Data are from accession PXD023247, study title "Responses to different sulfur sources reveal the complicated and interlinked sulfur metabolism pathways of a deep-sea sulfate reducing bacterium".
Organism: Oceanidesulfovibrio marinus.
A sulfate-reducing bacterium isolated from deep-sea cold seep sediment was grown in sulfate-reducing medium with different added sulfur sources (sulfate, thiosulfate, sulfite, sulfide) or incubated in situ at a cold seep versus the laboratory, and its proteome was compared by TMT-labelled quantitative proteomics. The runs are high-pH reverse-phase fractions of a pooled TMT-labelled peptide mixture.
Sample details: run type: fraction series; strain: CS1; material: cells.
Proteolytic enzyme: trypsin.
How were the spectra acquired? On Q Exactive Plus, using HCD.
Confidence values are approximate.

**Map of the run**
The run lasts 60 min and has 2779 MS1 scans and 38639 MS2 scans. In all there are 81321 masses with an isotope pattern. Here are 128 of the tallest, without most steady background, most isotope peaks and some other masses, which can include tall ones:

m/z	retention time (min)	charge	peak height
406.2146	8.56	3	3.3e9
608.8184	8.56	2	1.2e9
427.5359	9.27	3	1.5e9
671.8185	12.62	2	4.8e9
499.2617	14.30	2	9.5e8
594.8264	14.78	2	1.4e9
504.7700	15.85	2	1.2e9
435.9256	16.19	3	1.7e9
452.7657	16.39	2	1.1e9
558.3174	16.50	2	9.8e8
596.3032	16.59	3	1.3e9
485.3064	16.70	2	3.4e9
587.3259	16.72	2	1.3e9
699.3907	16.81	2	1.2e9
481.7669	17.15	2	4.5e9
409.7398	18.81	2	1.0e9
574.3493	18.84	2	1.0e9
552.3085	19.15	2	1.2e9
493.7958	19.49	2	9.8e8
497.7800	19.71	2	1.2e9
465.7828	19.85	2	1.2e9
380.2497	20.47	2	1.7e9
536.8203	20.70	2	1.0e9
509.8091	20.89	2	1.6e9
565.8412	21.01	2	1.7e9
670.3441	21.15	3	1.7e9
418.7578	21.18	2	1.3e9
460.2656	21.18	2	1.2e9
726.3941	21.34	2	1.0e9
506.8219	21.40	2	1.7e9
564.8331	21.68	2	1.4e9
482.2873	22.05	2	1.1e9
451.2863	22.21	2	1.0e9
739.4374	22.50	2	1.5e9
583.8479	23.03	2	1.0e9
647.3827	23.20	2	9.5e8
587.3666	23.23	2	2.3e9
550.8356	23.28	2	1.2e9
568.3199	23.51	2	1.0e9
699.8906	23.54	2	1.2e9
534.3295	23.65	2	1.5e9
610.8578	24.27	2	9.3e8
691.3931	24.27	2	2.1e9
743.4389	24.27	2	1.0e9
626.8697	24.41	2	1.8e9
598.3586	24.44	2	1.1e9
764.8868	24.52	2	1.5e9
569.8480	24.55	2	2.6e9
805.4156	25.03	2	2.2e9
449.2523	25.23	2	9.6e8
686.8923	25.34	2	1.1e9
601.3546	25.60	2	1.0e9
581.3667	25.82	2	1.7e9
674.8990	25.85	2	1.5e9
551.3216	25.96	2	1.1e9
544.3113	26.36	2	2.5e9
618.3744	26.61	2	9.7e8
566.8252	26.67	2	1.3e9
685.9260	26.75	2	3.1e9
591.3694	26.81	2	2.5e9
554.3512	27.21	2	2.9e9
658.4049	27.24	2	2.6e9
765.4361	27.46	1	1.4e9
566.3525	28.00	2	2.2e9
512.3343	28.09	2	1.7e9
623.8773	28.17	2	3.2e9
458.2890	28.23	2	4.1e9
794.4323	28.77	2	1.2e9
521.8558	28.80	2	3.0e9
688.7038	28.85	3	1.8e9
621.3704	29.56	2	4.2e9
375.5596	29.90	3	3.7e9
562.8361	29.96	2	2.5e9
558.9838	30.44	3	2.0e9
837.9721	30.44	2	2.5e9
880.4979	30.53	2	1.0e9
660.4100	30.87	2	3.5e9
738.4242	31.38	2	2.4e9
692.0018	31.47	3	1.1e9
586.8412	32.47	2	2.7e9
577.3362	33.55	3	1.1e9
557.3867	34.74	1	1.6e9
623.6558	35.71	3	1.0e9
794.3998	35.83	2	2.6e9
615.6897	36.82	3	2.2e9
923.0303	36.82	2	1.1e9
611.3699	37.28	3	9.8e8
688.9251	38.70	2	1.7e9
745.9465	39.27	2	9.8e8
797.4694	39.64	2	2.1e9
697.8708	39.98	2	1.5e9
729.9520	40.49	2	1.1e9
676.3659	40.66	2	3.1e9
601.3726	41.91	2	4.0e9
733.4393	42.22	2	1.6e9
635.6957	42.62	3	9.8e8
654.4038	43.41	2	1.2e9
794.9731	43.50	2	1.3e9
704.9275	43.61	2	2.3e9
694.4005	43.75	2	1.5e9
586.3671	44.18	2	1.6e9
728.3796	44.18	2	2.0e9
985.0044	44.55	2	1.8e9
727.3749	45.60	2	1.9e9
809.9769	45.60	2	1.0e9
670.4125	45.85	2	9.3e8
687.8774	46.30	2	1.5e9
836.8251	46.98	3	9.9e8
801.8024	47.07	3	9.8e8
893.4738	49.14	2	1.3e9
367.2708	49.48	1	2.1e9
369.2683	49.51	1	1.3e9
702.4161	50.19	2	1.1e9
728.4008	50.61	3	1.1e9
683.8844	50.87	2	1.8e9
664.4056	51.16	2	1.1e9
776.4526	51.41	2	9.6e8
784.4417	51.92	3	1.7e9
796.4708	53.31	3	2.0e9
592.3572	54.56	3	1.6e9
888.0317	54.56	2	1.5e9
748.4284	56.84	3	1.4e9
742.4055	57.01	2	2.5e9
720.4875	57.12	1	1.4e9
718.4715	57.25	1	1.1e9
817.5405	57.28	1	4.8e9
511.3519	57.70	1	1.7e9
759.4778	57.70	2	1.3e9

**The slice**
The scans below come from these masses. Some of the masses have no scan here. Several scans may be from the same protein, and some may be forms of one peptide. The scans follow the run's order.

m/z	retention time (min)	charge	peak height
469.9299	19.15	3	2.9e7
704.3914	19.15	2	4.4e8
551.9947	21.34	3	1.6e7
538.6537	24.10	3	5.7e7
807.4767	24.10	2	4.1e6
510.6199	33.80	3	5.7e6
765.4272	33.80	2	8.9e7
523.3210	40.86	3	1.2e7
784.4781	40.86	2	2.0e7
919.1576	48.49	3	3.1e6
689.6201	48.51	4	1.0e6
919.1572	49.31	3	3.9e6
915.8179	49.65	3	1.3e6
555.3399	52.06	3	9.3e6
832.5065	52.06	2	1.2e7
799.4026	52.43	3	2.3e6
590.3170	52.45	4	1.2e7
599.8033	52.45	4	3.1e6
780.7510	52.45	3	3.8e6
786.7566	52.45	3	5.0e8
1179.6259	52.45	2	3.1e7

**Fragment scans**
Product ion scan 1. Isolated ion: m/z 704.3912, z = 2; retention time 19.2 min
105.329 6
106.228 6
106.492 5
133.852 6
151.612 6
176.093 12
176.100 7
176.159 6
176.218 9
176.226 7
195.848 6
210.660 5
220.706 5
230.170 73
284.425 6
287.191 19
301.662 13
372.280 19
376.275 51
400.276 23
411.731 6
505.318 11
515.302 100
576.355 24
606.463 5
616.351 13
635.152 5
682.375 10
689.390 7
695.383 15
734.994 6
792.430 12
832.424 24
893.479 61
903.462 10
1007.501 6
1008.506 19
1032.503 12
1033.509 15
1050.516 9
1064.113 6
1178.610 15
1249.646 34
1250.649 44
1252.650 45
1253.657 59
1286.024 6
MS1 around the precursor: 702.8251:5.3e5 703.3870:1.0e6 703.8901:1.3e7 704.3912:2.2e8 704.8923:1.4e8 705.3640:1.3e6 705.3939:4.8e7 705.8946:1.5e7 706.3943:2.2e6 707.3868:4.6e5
Assigned peaks: 376.275 [y1], 505.318 [y2], 576.355 [y3], 792.430 [y5], 893.479 [y6], 1008.506 [y7], 287.191 [b1], 400.276 [b2], 515.302 [b3], 616.351 [b4], 832.424 [b6], 903.462 [b7], 1032.503 [b8], 372.280 [a2], 695.383 [p-H2O(2+)], 230.170 [whole tag], 1033.509 [b8 isotope]
Peptide: [TMT6plex]-GIDTSEAEK[TMT6plex] 99%

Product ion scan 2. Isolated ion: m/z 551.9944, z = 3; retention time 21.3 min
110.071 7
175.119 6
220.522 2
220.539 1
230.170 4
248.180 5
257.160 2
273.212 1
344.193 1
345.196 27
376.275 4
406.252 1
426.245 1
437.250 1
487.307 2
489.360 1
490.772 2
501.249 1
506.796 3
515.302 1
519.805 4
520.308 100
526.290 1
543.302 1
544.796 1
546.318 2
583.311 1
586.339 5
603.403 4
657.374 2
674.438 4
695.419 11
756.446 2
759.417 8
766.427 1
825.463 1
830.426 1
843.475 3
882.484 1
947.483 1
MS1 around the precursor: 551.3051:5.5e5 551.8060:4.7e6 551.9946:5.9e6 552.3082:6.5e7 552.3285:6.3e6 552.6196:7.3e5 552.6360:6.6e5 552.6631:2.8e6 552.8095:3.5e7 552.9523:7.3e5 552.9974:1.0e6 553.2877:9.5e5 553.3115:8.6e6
Assigned peaks: 376.275 [y1], 489.360 [y2], 603.403 [y3], 674.438 [y4], 406.252 [y5(2+)], 657.374 [b4], 756.446 [b5], 843.475 [b6], 490.772 [b7(2+)], 526.290 [b8(2+)], 583.311 [b9(2+)], 825.463 [b6-H2O], 546.318 [p-NH3(3+)], 110.071 [imm(H)], 230.170 [whole tag]
Peptide: [TMT6plex]-VQAEVSHANIK[TMT6plex] 95%

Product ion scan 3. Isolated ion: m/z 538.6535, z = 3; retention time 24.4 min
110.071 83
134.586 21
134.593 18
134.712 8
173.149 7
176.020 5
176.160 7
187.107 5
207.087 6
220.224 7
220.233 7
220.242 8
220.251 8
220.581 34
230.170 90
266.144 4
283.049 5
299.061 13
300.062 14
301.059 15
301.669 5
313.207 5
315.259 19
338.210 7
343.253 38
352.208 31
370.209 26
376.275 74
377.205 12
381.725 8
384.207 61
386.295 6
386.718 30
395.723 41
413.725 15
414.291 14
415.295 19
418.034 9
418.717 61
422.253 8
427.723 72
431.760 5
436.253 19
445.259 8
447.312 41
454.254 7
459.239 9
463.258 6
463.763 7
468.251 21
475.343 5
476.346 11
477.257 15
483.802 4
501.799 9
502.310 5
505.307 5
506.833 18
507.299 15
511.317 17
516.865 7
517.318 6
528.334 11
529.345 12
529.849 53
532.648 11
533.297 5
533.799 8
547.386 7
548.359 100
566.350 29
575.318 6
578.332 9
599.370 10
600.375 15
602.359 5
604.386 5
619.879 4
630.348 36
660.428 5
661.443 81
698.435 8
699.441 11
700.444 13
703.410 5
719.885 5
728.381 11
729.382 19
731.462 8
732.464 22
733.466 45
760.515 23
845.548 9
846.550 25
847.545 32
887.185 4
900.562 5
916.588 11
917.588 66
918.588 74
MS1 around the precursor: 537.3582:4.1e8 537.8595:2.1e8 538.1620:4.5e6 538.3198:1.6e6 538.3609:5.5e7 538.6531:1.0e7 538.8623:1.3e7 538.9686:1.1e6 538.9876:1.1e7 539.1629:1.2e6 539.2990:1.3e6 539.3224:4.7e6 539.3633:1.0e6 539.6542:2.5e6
Assigned peaks: 376.275 [y1], 447.312 [y2], 548.359 [y3], 661.443 [y4], 760.515 [y5], 847.545 [y6], 377.205 [b1], 630.348 [b4], 384.207 [b5(2+)], 427.723 [b6(2+)], 477.257 [b7(2+)], 533.799 [b8(2+)], 483.802 [y7-H2O(2+)], 566.350 [b4-CH4SO], 703.410 [b5-CH4SO], 418.717 [b6-H2O(2+)], 468.251 [b7-H2O(2+)], 575.318 [b9-H2O(2+)], 517.318 [p-CH4SO(3+)], 532.648 [p-H2O(3+)], 110.071 [imm(H)], 230.170 [whole tag]
Peptide: [TMT6plex]-M[Oxidation]PGVHSVLTAK[TMT6plex] 99%

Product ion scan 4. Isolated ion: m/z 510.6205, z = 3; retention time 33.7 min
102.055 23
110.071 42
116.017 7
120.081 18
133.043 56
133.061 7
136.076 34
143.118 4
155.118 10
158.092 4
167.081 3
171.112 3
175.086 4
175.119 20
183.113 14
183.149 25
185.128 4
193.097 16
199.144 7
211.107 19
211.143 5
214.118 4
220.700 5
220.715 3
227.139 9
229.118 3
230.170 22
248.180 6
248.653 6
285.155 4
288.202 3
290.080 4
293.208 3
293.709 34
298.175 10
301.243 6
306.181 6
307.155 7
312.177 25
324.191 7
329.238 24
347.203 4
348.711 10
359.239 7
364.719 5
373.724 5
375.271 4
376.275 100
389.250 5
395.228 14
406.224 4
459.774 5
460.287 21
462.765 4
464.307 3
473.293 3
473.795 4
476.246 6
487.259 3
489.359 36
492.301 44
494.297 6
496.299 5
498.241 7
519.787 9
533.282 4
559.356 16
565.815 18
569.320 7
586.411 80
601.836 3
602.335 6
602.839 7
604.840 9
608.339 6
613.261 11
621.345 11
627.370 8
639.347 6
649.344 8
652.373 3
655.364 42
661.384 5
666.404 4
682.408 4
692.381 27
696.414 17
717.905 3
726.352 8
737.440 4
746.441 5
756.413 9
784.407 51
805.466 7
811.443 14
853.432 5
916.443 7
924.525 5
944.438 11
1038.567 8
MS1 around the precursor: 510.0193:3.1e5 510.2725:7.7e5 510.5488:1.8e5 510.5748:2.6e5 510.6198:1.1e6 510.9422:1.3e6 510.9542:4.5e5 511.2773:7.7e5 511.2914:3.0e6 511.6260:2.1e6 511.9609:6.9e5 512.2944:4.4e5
Assigned peaks: 376.275 [y1], 489.359 [y2], 586.411 [y3], 293.709 [y3(2+)], 746.441 [y4], 373.724 [y4(2+)], 329.238 [b1], 492.301 [b2], 655.364 [b3], 784.407 [b4], 944.438 [b5], 301.243 [a1], 464.307 [a2], 627.370 [a3], 756.413 [a4], 916.443 [a5], 102.055 [imm(E)], 133.043 [imm(C(cam))], 136.076 [imm(Y)], 230.170 [whole tag]
Peptide: [TMT6plex]-VYYEC[Carbamidomethyl]PIK[TMT6plex] 99%

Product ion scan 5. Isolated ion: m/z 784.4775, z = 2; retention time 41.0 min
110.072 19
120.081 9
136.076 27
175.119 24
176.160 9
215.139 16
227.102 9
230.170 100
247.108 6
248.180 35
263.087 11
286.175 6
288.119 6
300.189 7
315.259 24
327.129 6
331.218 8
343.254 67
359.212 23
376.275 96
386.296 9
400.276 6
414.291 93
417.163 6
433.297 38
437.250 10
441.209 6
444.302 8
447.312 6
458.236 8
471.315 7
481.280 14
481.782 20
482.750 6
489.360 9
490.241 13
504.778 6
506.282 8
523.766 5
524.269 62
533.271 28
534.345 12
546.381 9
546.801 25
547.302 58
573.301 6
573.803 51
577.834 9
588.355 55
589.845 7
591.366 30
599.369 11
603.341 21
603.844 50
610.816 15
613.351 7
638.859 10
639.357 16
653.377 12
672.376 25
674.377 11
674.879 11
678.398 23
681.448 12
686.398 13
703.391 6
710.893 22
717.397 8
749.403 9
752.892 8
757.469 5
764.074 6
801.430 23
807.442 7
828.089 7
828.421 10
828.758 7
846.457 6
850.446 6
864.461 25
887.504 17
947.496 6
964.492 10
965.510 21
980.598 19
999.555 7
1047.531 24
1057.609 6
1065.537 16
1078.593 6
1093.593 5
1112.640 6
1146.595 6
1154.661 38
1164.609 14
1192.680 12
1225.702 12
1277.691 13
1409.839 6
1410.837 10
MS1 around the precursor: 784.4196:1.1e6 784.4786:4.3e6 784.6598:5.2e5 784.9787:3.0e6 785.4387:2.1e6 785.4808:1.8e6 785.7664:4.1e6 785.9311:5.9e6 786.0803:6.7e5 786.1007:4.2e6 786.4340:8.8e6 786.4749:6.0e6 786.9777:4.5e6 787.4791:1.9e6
Assigned peaks: 376.275 [y1], 588.355 [y3], 717.397 [y4], 887.504 [y6], 1057.609 [y8], 1154.661 [y9], 577.834 [y9(2+)], 1225.702 [y10], 613.351 [y10(2+)], 343.254 [b1], 414.291 [b2], 681.448 [b5], 980.598 [b8], 1192.680 [b10], 315.259 [a1], 386.296 [a2], 230.170 [whole tag]
Peptide: [TMT6plex]-IAPGIGLEPDK[TMT6plex] 99%

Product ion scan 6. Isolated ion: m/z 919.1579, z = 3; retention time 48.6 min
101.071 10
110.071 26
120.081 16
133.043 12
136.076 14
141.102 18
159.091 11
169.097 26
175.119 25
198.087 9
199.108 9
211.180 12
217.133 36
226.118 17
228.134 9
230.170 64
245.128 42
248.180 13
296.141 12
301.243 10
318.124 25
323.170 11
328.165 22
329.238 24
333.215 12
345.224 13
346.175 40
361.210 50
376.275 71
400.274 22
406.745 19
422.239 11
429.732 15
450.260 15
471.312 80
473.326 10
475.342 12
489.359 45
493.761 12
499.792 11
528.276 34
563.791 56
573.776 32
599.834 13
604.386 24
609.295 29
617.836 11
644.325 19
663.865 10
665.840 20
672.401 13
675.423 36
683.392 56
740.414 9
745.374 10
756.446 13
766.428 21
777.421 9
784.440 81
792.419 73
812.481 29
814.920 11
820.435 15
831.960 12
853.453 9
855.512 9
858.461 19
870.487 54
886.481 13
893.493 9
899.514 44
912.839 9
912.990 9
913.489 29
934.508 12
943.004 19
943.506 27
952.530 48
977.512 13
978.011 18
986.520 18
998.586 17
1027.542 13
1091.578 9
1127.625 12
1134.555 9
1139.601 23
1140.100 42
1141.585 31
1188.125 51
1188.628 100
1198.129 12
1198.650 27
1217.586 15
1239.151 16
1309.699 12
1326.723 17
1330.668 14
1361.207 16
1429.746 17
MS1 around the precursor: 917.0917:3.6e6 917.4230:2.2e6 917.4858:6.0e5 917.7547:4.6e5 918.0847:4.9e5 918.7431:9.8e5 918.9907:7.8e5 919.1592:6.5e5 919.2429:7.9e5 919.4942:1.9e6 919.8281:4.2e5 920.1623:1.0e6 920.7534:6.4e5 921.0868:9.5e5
Assigned peaks: 376.275 [y1], 489.359 [y2], 604.386 [y3], 675.423 [y4], 812.481 [y5], 406.745 [y5(2+)], 899.514 [y6], 450.260 [y6(2+)], 998.586 [y7], 499.792 [y7(2+)], 1127.625 [y8], 1198.650 [y9], 599.834 [y9(2+)], 1326.723 [y10], 663.865 [y10(2+)], 1198.129 [y20(2+)], 361.210 [b1], 644.325 [b4], 745.374 [b5], 858.461 [b6], 986.520 [b7], 1217.586 [b9], 1330.668 [b10], 1429.746 [b11], 1309.699 [y10-NH3], 333.215 [a1], 913.489 [p-NH3(3+)], 101.071 [imm(Q)], 110.071 [imm(H)], 133.043 [imm(C(cam))], 230.170 [whole tag]
Peptide: [TMT6plex]-MPADTLQC[Carbamidomethyl]ALVQAEVSHAN[Deamidated]IK[TMT6plex] 99%

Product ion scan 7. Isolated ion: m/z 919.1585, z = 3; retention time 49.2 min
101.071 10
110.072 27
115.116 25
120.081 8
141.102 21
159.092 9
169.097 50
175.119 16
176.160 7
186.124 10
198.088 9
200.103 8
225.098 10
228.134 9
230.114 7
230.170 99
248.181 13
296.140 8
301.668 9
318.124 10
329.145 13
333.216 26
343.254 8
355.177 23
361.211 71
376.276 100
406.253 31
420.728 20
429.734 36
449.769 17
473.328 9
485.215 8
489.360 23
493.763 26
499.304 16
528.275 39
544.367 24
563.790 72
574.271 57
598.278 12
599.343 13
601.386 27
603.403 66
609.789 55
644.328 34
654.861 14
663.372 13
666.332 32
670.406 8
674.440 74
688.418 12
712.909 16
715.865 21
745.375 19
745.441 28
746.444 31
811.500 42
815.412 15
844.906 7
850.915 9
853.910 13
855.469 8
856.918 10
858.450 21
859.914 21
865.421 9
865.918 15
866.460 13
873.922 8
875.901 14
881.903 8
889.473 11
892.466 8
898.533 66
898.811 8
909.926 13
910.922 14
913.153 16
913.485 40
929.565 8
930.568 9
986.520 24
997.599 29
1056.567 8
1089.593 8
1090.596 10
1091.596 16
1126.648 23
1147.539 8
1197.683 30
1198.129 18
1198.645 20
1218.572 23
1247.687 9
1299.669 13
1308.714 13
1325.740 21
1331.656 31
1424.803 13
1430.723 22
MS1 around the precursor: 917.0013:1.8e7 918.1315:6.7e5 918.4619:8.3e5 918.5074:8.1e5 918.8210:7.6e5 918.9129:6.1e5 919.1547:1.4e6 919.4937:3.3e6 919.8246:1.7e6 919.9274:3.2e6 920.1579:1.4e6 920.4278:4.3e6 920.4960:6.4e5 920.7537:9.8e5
Same precursor as scan 6. A modification may sit on another residue here, which would move the fragments between the two sites. The peaks in common include scan 6's b1, b4, b5, y1, y2 and y20(2+).
Assigned peaks: 376.276 [y1], 489.360 [y2], 603.403 [y3], 674.440 [y4], 811.500 [y5], 406.253 [y5(2+)], 898.533 [y6], 449.769 [y6(2+)], 997.599 [y7], 499.304 [y7(2+)], 1126.648 [y8], 1197.683 [y9], 599.343 [y9(2+)], 1325.740 [y10], 663.372 [y10(2+)], 1424.803 [y11], 712.909 [y11(2+)], 1056.567 [y17(2+)], 1198.129 [y20(2+)], 361.211 [b1], 644.328 [b4], 745.375 [b5], 1147.539 [b8], 1218.572 [b9], 1331.656 [b10], 1430.723 [b11], 1308.714 [y10-NH3], 654.861 [y10-NH3(2+)], 333.216 [a1], 913.153 [p-H2O(3+)], 913.485 [p-NH3(3+)], 141.102 [int PA-CO], 169.097 [int PA], 200.103 [int QA], 225.098 [int SH], 228.134 [int VQ], 329.145 [int QAE], 101.071 [imm(Q)], 110.072 [imm(H)], 230.170 [whole tag]
Peptide: [TMT6plex]-MPADTLQ[Deamidated]C[Carbamidomethyl]ALVQAEVSHANIK[TMT6plex] 80%; else something else 20%

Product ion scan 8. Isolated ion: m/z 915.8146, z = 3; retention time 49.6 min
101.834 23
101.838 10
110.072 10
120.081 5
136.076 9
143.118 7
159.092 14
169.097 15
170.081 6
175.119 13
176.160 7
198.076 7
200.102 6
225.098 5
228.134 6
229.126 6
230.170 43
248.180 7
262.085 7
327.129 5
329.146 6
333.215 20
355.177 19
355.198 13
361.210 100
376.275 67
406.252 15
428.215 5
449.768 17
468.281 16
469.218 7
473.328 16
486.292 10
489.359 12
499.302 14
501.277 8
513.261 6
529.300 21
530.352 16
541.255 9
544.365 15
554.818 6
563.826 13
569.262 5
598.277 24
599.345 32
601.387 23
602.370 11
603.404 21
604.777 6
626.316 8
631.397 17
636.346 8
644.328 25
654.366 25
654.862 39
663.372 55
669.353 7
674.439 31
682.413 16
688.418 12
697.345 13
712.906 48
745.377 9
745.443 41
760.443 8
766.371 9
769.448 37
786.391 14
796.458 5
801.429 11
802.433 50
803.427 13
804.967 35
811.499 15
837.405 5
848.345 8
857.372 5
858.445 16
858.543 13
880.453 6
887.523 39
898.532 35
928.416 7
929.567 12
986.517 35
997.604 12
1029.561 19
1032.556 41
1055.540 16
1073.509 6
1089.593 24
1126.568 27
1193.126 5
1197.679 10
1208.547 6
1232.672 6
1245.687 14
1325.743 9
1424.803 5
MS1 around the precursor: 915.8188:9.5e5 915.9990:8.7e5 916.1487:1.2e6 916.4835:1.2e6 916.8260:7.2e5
Relative to scan 6, the neutral mass is about 10.03 Da lighter. Recurring here: scan 6's b1, b4, b5, b7, y1 and y2. Shifted by that mass, divided by the ion's charge: that scan's y20(2+) to 1193.126.
Assigned peaks: 376.275 [y1], 489.359 [y2], 603.404 [y3], 674.439 [y4], 811.499 [y5], 406.252 [y5(2+)], 898.532 [y6], 449.768 [y6(2+)], 997.604 [y7], 499.302 [y7(2+)], 563.826 [y8(2+)], 1197.679 [y9], 599.345 [y9(2+)], 1325.743 [y10], 663.372 [y10(2+)], 1424.803 [y11], 712.906 [y11(2+)], 769.448 [y12(2+)], 804.967 [y13(2+)], 1193.126 [y20(2+)], 361.210 [b1], 529.300 [b3], 644.328 [b4], 745.377 [b5], 986.517 [b7], 1208.547 [b9], 554.818 [y8-H2O(2+)], 654.366 [y10-H2O(2+)], 654.862 [y10-NH3(2+)], 760.443 [y12-H2O(2+)], 796.458 [y13-NH3(2+)], 626.316 [b4-H2O], 333.215 [a1], 169.097 [int PA], 200.102 [int QA], 225.098 [int SH], 228.134 [int VQ], 329.146 [int QAE], 428.215 [int VQAE], 110.072 [imm(H)], 230.170 [whole tag]
Peptide: [TMT6plex]-MPADTLQC[Trioxidation]ALVQAEVSHANIK[TMT6plex] 90%

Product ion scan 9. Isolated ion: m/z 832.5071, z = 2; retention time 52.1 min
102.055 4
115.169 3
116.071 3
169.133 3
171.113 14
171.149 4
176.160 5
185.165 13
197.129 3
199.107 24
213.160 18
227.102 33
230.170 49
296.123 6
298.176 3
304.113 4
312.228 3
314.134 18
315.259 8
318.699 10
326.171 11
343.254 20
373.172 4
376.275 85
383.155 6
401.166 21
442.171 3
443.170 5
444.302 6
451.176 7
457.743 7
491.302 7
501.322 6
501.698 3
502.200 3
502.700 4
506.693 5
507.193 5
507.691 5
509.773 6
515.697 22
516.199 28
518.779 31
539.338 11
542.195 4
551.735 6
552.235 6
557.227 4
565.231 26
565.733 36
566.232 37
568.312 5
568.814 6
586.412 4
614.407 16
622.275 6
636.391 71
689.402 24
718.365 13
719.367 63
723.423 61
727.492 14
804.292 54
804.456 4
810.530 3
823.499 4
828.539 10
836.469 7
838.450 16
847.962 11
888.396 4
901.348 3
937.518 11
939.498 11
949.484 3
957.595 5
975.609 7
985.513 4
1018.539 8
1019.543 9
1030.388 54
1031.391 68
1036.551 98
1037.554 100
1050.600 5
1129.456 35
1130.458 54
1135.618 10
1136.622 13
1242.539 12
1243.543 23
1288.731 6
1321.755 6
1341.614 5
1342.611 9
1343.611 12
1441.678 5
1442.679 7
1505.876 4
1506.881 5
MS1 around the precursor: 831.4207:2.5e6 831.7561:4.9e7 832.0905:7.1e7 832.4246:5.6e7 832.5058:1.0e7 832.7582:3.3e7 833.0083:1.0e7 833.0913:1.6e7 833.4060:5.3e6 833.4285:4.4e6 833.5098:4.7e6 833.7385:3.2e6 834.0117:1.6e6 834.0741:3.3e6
Assigned peaks: 376.275 [y1], 491.302 [y2], 689.402 [y4], 836.469 [y5], 937.518 [y6], 1050.600 [y7], 1321.755 [y10], 343.254 [b1], 444.302 [b2], 501.322 [b3], 614.407 [b4], 727.492 [b5], 828.539 [b6], 975.609 [b7], 1288.731 [b10], 810.530 [b6-H2O], 957.595 [b7-H2O], 315.259 [a1], 586.412 [a4], 823.499 [p-H2O(2+)], 230.170 [whole tag]
Peptide: [TMT6plex]-ITGLITFPTN[Deamidated]K[TMT6plex] 99%

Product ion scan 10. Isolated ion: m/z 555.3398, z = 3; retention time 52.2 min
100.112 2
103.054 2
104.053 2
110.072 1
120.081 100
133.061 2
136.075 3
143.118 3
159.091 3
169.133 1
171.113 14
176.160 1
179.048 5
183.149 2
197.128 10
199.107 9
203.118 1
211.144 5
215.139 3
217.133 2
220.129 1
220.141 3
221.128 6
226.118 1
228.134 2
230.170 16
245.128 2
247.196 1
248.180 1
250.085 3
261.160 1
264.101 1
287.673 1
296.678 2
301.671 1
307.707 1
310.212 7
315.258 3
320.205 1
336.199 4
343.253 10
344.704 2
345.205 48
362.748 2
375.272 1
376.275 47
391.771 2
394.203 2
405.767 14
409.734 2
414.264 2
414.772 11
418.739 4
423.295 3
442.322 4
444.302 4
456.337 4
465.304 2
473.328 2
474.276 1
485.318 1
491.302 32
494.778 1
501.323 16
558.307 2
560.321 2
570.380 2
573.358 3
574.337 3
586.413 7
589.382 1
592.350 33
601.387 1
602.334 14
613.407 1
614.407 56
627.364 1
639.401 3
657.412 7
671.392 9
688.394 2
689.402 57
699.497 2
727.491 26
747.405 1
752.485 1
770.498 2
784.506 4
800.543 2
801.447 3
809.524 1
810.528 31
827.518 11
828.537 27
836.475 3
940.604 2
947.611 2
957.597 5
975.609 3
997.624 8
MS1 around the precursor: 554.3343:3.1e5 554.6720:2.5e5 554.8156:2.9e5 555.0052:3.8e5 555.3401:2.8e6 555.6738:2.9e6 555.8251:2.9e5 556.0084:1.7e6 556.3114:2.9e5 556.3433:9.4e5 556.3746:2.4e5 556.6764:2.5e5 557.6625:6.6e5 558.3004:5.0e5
The same neutral mass as scan 9, in a different charge state and at about the same time. Shared peaks include that scan's b4, b5, b6, b7, y1, y2, y4 and y5.
Assigned peaks: 376.275 [y1], 491.302 [y2], 592.350 [y3], 296.678 [y3(2+)], 689.402 [y4], 345.205 [y4(2+)], 836.475 [y5], 418.739 [y5(2+)], 343.253 [b1], 444.302 [b2], 501.323 [b3], 614.407 [b4], 727.491 [b5], 828.537 [b6], 975.609 [b7], 474.276 [y2-NH3], 574.337 [y3-H2O], 287.673 [y3-H2O(2+)], 671.392 [y4-H2O], 336.199 [y4-H2O(2+)], 409.734 [y5-H2O(2+)], 810.528 [b6-H2O], 957.597 [b7-H2O], 315.258 [a1], 473.328 [a3], 586.413 [a4], 699.497 [a5], 800.543 [a6], 947.611 [a7], 143.118 [int GL-CO], 171.113 [int GL], 197.128 [int IT-H2O], 199.107 [int PT], 215.139 [int IT], 217.133 [int FP-CO], 245.128 [int FP], 120.081 [imm(F)], 230.170 [whole tag]
Peptide: [TMT6plex]-ITGLITFPTN[Deamidated]K[TMT6plex] 99%

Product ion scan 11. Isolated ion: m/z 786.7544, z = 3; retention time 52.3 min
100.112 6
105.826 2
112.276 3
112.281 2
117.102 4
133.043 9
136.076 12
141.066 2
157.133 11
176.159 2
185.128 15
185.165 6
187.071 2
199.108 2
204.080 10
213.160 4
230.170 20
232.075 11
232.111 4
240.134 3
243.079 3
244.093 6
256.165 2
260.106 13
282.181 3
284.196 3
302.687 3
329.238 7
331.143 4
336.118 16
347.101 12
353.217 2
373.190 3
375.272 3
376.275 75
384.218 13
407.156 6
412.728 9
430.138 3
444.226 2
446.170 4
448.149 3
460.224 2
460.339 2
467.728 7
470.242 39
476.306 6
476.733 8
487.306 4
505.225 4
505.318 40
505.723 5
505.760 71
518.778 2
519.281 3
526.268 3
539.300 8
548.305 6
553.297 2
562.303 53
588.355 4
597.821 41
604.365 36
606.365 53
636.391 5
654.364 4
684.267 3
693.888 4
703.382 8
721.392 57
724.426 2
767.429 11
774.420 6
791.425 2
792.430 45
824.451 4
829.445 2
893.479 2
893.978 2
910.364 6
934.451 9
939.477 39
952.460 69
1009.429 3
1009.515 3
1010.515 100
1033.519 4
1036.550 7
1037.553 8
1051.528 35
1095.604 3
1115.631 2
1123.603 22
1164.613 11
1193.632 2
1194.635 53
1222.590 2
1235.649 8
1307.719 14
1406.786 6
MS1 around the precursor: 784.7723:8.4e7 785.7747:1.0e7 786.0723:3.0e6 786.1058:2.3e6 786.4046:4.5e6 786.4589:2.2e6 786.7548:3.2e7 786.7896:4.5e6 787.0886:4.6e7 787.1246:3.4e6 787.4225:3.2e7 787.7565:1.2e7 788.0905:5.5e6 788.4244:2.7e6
Assigned peaks: 376.275 [y1], 505.318 [y2], 606.365 [y3], 721.392 [y4], 792.430 [y5], 952.460 [y6], 476.733 [y6(2+)], 1051.528 [y7], 526.268 [y7(2+)], 1164.613 [y8], 1235.649 [y9], 329.238 [b1], 476.306 [b2], 604.365 [b3], 767.429 [b4], 824.451 [b5], 939.477 [b6], 1010.515 [b7], 1123.603 [b8], 1194.635 [b9], 1307.719 [b10], 1406.786 [b11], 487.306 [y2-H2O], 588.355 [y3-H2O], 703.382 [y4-H2O], 774.420 [y5-H2O], 934.451 [y6-H2O], 467.728 [y6-H2O(2+)], 1033.519 [y7-H2O], 1095.604 [a8], 157.133 [int AI-CO], 185.128 [int AI], 185.165 [int IV-CO], 187.071 [int DA], 204.080 [int C[Carbamidomethyl]A-CO], 213.160 [int IV], 232.075 [int C[Carbamidomethyl]A], 232.111 [int VC[Carbamidomethyl]-CO], 244.093 [int GDA], 256.165 [int AIA], 260.106 [int VC[Carbamidomethyl]], 284.196 [int AIV], 331.143 [int VC[Carbamidomethyl]A], 336.118 [int YGD], 347.101 [int C[Carbamidomethyl]AD], 373.190 [int IVC[Carbamidomethyl]], 407.156 [int YGDA], 444.226 [int AIVC[Carbamidomethyl]], 446.170 [int VC[Carbamidomethyl]AD], 448.149 [int C[Carbamidomethyl]ADT], 133.043 [imm(C(cam))], 136.076 [imm(Y)], 230.170 [whole tag]
Peptide: [TMT6plex]-VFQYGDAIAIVC[Carbamidomethyl]ADTEK[TMT6plex] 99%

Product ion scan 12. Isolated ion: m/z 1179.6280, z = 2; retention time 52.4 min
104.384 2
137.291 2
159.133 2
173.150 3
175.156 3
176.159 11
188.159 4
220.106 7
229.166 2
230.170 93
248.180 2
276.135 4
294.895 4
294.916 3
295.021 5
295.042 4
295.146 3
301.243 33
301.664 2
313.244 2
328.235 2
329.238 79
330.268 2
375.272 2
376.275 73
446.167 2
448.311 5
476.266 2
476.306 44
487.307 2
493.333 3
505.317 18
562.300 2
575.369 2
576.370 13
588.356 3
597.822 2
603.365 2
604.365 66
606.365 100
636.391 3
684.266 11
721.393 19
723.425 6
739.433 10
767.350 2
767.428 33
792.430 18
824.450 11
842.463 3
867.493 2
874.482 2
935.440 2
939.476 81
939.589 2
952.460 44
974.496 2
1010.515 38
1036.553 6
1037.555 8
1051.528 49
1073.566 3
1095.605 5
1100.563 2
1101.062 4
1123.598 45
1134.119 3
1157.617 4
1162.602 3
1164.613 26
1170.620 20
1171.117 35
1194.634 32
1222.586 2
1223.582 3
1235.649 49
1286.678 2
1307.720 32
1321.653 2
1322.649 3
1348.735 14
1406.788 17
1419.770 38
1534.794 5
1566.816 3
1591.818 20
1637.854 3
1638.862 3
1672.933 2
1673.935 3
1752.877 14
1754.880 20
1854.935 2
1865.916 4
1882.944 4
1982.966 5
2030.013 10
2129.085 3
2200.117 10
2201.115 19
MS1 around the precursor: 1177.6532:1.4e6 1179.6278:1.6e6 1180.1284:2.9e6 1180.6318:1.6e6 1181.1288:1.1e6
Same neutral mass as scan 11, in a different charge state and at about the same time. Shared peaks include scan 11's y2, y3, y4, y5, y6, y7, y8 and y9.
Assigned peaks: 376.275 [y1], 505.317 [y2], 606.365 [y3], 721.393 [y4], 792.430 [y5], 952.460 [y6], 1051.528 [y7], 1164.613 [y8], 1235.649 [y9], 1348.735 [y10], 1419.770 [y11], 1534.794 [y12], 1591.818 [y13], 1754.880 [y14], 1882.944 [y15], 2030.013 [y16], 329.238 [b1], 476.306 [b2], 604.365 [b3], 767.428 [b4], 824.450 [b5], 939.476 [b6], 1010.515 [b7], 1123.598 [b8], 1194.634 [b9], 1307.720 [b10], 1406.788 [b11], 1566.816 [b12], 1637.854 [b13], 1752.877 [b14], 1982.966 [b16], 487.307 [y2-H2O], 588.356 [y3-H2O], 935.440 [y6-NH3], 1865.916 [y15-NH3], 301.243 [a1], 448.311 [a2], 576.370 [a3], 739.433 [a4], 1095.605 [a8], 1170.620 [p-H2O(2+)], 1171.117 [p-NH3(2+)], 276.135 [int FQ], 446.167 [int VC[Carbamidomethyl]AD], 230.170 [whole tag], 1638.862 [b13 isotope]
Peptide: [TMT6plex]-VFQYGDAIAIVC[Carbamidomethyl]ADTEK[TMT6plex] 99%

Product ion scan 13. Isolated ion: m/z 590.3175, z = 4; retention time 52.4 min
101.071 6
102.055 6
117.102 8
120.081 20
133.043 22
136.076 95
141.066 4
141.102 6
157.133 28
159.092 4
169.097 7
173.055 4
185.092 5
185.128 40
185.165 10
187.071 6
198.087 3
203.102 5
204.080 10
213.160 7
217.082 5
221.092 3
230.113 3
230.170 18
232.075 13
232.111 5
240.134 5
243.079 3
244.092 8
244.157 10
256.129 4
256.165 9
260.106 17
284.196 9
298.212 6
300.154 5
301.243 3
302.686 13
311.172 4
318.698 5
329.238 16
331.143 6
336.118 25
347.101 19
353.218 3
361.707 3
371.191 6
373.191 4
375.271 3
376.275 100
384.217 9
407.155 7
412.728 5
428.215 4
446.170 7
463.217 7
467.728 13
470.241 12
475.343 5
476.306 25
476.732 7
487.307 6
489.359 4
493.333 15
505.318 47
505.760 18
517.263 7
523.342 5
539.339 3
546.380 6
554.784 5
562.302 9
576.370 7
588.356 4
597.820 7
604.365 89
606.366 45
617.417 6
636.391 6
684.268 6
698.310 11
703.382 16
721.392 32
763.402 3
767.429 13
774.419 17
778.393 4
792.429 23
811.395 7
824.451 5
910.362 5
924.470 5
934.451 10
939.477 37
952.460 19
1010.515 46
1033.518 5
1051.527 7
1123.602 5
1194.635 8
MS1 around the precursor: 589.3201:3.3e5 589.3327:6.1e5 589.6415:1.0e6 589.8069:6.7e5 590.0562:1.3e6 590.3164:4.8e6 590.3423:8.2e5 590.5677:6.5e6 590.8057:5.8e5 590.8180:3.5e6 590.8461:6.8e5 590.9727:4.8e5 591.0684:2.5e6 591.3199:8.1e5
Same neutral mass as scan 11, in a different charge state and at about the same time. Recurring here: that scan's y1, y2, y3, y4, y5, y6, y6(2+) and y7.
Assigned peaks: 376.275 [y1], 505.318 [y2], 606.366 [y3], 721.392 [y4], 792.429 [y5], 952.460 [y6], 476.732 [y6(2+)], 1051.527 [y7], 329.238 [b1], 476.306 [b2], 604.365 [b3], 767.429 [b4], 824.451 [b5], 939.477 [b6], 1010.515 [b7], 1123.602 [b8], 1194.635 [b9], 487.307 [y2-H2O], 244.157 [y2-H2O(2+)], 588.356 [y3-H2O], 703.382 [y4-H2O], 774.419 [y5-H2O], 934.451 [y6-H2O], 467.728 [y6-H2O(2+)], 1033.518 [y7-H2O], 517.263 [y7-H2O(2+)], 301.243 [a1], 576.370 [a3], 157.133 [int AI-CO], 173.055 [int GD], 185.128 [int AI], 185.165 [int IV-CO], 187.071 [int DA], 204.080 [int C[Carbamidomethyl]A-CO], 213.160 [int IV], 217.082 [int DT], 221.092 [int YG], 232.075 [int C[Carbamidomethyl]A], 232.111 [int VC[Carbamidomethyl]-CO], 244.092 [int GDA], 256.165 [int AIA], 260.106 [int VC[Carbamidomethyl]], 284.196 [int AIV], 298.212 [int IAI], 300.154 [int DAI], 331.143 [int VC[Carbamidomethyl]A], 336.118 [int YGD], 347.101 [int C[Carbamidomethyl]AD], 371.191 [int DAIA], 373.191 [int IVC[Carbamidomethyl]], 407.155 [int YGDA], 446.170 [int VC[Carbamidomethyl]AD], 101.071 [imm(Q)], 102.055 [imm(E)], 120.081 [imm(F)], 133.043 [imm(C(cam))], 136.076 [imm(Y)], 230.170 [whole tag]
Peptide: [TMT6plex]-VFQYGDAIAIVC[Carbamidomethyl]ADTEK[TMT6plex] 99%

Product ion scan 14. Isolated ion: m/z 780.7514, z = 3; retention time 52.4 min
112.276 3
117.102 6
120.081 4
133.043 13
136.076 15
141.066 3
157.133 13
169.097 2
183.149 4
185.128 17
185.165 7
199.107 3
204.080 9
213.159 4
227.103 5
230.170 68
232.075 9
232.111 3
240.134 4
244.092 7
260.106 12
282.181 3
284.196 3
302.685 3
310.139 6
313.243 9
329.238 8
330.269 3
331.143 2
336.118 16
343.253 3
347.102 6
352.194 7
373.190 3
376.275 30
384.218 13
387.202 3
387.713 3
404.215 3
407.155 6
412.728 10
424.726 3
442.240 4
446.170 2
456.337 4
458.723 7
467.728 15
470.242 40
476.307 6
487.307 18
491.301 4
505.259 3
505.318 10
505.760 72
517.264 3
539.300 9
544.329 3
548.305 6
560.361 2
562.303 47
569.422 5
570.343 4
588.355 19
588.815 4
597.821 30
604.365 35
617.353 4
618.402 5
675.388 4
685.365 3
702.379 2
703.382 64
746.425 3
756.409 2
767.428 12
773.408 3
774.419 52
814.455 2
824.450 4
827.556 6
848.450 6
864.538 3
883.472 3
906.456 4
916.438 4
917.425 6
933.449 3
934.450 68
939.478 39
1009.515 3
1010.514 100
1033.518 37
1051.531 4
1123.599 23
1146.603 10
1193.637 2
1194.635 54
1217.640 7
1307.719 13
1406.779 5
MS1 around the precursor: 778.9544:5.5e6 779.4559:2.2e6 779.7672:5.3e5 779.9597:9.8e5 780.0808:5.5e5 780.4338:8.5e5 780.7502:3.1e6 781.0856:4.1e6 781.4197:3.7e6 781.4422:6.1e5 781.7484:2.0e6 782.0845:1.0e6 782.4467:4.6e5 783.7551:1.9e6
Against scan 13, this peptide measures about 18.01 Da lighter. The peaks in common include that scan's b4, b5, b6, b7, b8, b9, y1 and y2. Moved by the same mass, divided by the ion's charge: that scan's y3 to 588.355, y4 to 703.382, y5 to 774.419, y6 to 934.450, y6(2+) to 467.728.
Assigned peaks: 376.275 [y1], 505.318 [y2], 588.355 [y3], 703.382 [y4], 352.194 [y4(2+)], 774.419 [y5], 387.713 [y5(2+)], 934.450 [y6], 467.728 [y6(2+)], 1033.518 [y7], 517.264 [y7(2+)], 1146.603 [y8], 1217.640 [y9], 329.238 [b1], 476.307 [b2], 604.365 [b3], 767.428 [b4], 824.450 [b5], 939.478 [b6], 1010.514 [b7], 1123.599 [b8], 1194.635 [b9], 1307.719 [b10], 1406.779 [b11], 487.307 [y2-H2O], 570.343 [y3-H2O], 685.365 [y4-H2O], 756.409 [y5-H2O], 916.438 [y6-H2O], 917.425 [y6-NH3], 458.723 [y6-H2O(2+)], 157.133 [int AI-CO], 185.128 [int AI], 185.165 [int IV-CO], 204.080 [int C[Carbamidomethyl]A-CO], 213.159 [int IV], 232.075 [int C[Carbamidomethyl]A], 232.111 [int VC[Carbamidomethyl]-CO], 244.092 [int GDA], 260.106 [int VC[Carbamidomethyl]], 284.196 [int AIV], 331.143 [int VC[Carbamidomethyl]A], 336.118 [int YGD], 347.102 [int C[Carbamidomethyl]AD], 373.190 [int IVC[Carbamidomethyl]], 407.155 [int YGDA], 446.170 [int VC[Carbamidomethyl]AD], 120.081 [imm(F)], 133.043 [imm(C(cam))], 136.076 [imm(Y)], 230.170 [whole tag]
Peptide: [TMT6plex]-VFQYGDAIAIVC[Carbamidomethyl]ADT[Dehydrated]EK[TMT6plex] 80%; else [TMT6plex]-VFQYGDAIAIVC[Carbamidomethyl]ADTE[Dehydrated]K[TMT6plex] 10%
Too few site-determining ions to place the modification firmly.

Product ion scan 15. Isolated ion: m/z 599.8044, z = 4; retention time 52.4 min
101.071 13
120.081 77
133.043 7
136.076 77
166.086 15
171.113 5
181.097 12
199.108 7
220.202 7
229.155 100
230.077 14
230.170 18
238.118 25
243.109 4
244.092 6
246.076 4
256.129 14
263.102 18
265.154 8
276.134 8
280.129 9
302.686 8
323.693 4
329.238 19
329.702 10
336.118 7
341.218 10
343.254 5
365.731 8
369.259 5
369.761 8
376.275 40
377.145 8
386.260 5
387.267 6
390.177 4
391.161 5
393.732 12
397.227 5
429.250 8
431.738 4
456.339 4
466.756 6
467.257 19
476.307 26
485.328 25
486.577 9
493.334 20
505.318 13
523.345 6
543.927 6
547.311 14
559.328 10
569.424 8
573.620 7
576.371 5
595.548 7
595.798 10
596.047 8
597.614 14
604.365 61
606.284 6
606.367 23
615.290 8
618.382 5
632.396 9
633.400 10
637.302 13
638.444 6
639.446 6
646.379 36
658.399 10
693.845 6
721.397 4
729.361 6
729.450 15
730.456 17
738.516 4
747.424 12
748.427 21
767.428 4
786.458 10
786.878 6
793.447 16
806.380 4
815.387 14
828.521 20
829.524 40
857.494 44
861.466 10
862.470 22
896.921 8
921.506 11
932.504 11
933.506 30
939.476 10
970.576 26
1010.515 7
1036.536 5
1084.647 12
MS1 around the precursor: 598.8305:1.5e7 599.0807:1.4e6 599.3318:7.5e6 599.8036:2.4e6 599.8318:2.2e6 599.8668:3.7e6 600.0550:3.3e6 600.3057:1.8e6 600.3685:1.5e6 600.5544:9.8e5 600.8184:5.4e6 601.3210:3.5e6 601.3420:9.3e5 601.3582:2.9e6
Against scan 12, this peptide measures about 37.95 Da heavier. The peaks in common include that scan's b2, b3, b4, b6, b7, y1, y2 and y3.
Assigned peaks: 376.275 [y1], 505.318 [y2], 606.367 [y3], 637.302 [y9(2+)], 693.845 [y10(2+)], 729.361 [y11(2+)], 786.878 [y12(2+)], 815.387 [y13(2+)], 896.921 [y14(2+)], 329.238 [b1], 476.307 [b2], 604.365 [b3], 767.428 [b4], 939.476 [b6], 1010.515 [b7], 806.380 [y13-H2O(2+)], 576.371 [a3], 595.548 [p-NH3(4+)], 244.092 [int GDA], 336.118 [int YGD], 101.071 [imm(Q)], 120.081 [imm(F)], 133.043 [imm(C(cam))], 136.076 [imm(Y)], 230.170 [whole tag], 595.798 [p-NH3(4+) isotope], 596.047 [p-NH3(4+) 2nd isotope]
Peptide: [TMT6plex]-VFQYGDAIAIVC[Carbamidomethyl]ADTEK[TMT6plex] + a calcium ion in place of two protons (+37.947 Da) (site open) 90%

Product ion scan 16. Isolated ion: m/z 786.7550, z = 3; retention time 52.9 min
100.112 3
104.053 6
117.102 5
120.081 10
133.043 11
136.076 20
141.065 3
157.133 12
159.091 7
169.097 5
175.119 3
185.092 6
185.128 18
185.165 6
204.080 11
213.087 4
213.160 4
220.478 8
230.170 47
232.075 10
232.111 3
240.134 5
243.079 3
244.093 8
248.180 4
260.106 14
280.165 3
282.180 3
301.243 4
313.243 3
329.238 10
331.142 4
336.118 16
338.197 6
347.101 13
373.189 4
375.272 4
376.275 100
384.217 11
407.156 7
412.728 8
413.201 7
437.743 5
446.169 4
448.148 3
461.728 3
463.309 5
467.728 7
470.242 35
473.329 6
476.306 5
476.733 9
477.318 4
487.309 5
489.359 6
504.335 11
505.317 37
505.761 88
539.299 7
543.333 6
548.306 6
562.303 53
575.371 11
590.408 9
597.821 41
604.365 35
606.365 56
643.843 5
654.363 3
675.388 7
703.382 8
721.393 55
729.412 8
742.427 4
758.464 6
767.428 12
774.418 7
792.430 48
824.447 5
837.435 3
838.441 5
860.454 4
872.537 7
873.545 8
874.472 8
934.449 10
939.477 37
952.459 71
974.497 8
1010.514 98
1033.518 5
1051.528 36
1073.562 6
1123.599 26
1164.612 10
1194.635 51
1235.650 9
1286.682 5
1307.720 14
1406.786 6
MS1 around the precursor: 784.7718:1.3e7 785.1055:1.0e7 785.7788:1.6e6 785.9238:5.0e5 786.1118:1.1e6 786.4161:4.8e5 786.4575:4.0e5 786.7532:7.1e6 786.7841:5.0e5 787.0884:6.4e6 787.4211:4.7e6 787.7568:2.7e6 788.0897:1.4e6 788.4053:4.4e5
The same neutral mass as scan 12, in a different charge state and at about the same time. Recurring here: that scan's y2, y3, y4, y5, y6, y7, y8 and y9.
Assigned peaks: 376.275 [y1], 505.317 [y2], 606.365 [y3], 721.393 [y4], 792.430 [y5], 952.459 [y6], 476.733 [y6(2+)], 1051.528 [y7], 1164.612 [y8], 1235.650 [y9], 329.238 [b1], 476.306 [b2], 604.365 [b3], 767.428 [b4], 824.447 [b5], 939.477 [b6], 1010.514 [b7], 1123.599 [b8], 1194.635 [b9], 1307.720 [b10], 1406.786 [b11], 487.309 [y2-H2O], 703.382 [y4-H2O], 774.418 [y5-H2O], 934.449 [y6-H2O], 467.728 [y6-H2O(2+)], 1033.518 [y7-H2O], 301.243 [a1], 157.133 [int AI-CO], 185.128 [int AI], 185.165 [int IV-CO], 204.080 [int C[Carbamidomethyl]A-CO], 213.160 [int IV], 232.075 [int C[Carbamidomethyl]A], 232.111 [int VC[Carbamidomethyl]-CO], 244.093 [int GDA], 260.106 [int VC[Carbamidomethyl]], 331.142 [int VC[Carbamidomethyl]A], 336.118 [int YGD], 347.101 [int C[Carbamidomethyl]AD], 373.189 [int IVC[Carbamidomethyl]], 407.156 [int YGDA], 446.169 [int VC[Carbamidomethyl]AD], 448.148 [int C[Carbamidomethyl]ADT], 120.081 [imm(F)], 133.043 [imm(C(cam))], 136.076 [imm(Y)], 230.170 [whole tag]
Peptide: [TMT6plex]-VFQYGDAIAIVC[Carbamidomethyl]ADTEK[TMT6plex] 99%

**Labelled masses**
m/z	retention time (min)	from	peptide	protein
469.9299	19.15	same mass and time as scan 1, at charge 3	[TMT6plex]-GIDTSEAEK[TMT6plex]	2Fe-2S iron-sulfur cluster binding domain-containing protein (A0ABX6NH41)
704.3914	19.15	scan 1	[TMT6plex]-GIDTSEAEK[TMT6plex]	2Fe-2S iron-sulfur cluster binding domain-containing protein (A0ABX6NH41)
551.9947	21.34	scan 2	[TMT6plex]-VQAEVSHANIK[TMT6plex]	2Fe-2S iron-sulfur cluster binding domain-containing protein (A0ABX6NH41)
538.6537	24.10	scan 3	[TMT6plex]-M[Oxidation]PGVHSVLTAK[TMT6plex]	2Fe-2S iron-sulfur cluster binding domain-containing protein (A0ABX6NH41)
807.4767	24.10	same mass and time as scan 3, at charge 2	[TMT6plex]-M[Oxidation]PGVHSVLTAK[TMT6plex]	2Fe-2S iron-sulfur cluster binding domain-containing protein (A0ABX6NH41)
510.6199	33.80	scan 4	[TMT6plex]-VYYEC[Carbamidomethyl]PIK[TMT6plex]	2Fe-2S iron-sulfur cluster binding domain-containing protein (A0ABX6NH41)
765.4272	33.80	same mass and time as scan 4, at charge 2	[TMT6plex]-VYYEC[Carbamidomethyl]PIK[TMT6plex]	2Fe-2S iron-sulfur cluster binding domain-containing protein (A0ABX6NH41)
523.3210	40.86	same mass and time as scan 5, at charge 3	[TMT6plex]-IAPGIGLEPDK[TMT6plex]	2Fe-2S iron-sulfur cluster binding domain-containing protein (A0ABX6NH41)
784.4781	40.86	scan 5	[TMT6plex]-IAPGIGLEPDK[TMT6plex]	2Fe-2S iron-sulfur cluster binding domain-containing protein (A0ABX6NH41)
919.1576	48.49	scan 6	[TMT6plex]-MPADTLQC[Carbamidomethyl]ALVQAEVSHAN[Deamidated]IK[TMT6plex]	2Fe-2S iron-sulfur cluster binding domain-containing protein (A0ABX6NH41)
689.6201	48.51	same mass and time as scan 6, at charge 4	[TMT6plex]-MPADTLQC[Carbamidomethyl]ALVQAEVSHAN[Deamidated]IK[TMT6plex]	2Fe-2S iron-sulfur cluster binding domain-containing protein (A0ABX6NH41)
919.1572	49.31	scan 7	[TMT6plex]-MPADTLQ[Deamidated]C[Carbamidomethyl]ALVQAEVSHANIK[TMT6plex] (uncertain)	2Fe-2S iron-sulfur cluster binding domain-containing protein (A0ABX6NH41), if the peptide is right
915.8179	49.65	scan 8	[TMT6plex]-MPADTLQC[Trioxidation]ALVQAEVSHANIK[TMT6plex]	2Fe-2S iron-sulfur cluster binding domain-containing protein (A0ABX6NH41)
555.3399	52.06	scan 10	[TMT6plex]-ITGLITFPTN[Deamidated]K[TMT6plex]	2Fe-2S iron-sulfur cluster binding domain-containing protein (A0ABX6NH41)
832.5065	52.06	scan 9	[TMT6plex]-ITGLITFPTN[Deamidated]K[TMT6plex]	2Fe-2S iron-sulfur cluster binding domain-containing protein (A0ABX6NH41)
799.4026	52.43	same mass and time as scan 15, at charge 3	[TMT6plex]-VFQYGDAIAIVC[Carbamidomethyl]ADTEK[TMT6plex] with a calcium ion in place of two protons (+37.947 Da) (unlocalised)	2Fe-2S iron-sulfur cluster binding domain-containing protein (A0ABX6NH41)
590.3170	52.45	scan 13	[TMT6plex]-VFQYGDAIAIVC[Carbamidomethyl]ADTEK[TMT6plex]	2Fe-2S iron-sulfur cluster binding domain-containing protein (A0ABX6NH41)
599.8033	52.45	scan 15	[TMT6plex]-VFQYGDAIAIVC[Carbamidomethyl]ADTEK[TMT6plex] + a calcium ion in place of two protons (+37.947 Da) (site open)	2Fe-2S iron-sulfur cluster binding domain-containing protein (A0ABX6NH41)
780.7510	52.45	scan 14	[TMT6plex]-VFQYGDAIAIVC[Carbamidomethyl]ADT[Dehydrated]EK[TMT6plex] (site uncertain)	2Fe-2S iron-sulfur cluster binding domain-containing protein (A0ABX6NH41)
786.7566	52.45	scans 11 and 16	[TMT6plex]-VFQYGDAIAIVC[Carbamidomethyl]ADTEK[TMT6plex]	2Fe-2S iron-sulfur cluster binding domain-containing protein (A0ABX6NH41)
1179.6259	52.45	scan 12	[TMT6plex]-VFQYGDAIAIVC[Carbamidomethyl]ADTEK[TMT6plex]	2Fe-2S iron-sulfur cluster binding domain-containing protein (A0ABX6NH41)

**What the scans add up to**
- Scans 1, 2, 3, 4, 5, 6, 8, 9, 10, 11, 12, 13, 14, 15 and 16: 8 peptides of 2Fe-2S iron-sulfur cluster binding domain-containing protein (E8L03_11880, A0ABX6NH41). These scans cover residues 203-243, 251-261, 275-291, 331-338 and 399-409 of its 907 residues. Scan 7 may belong here too.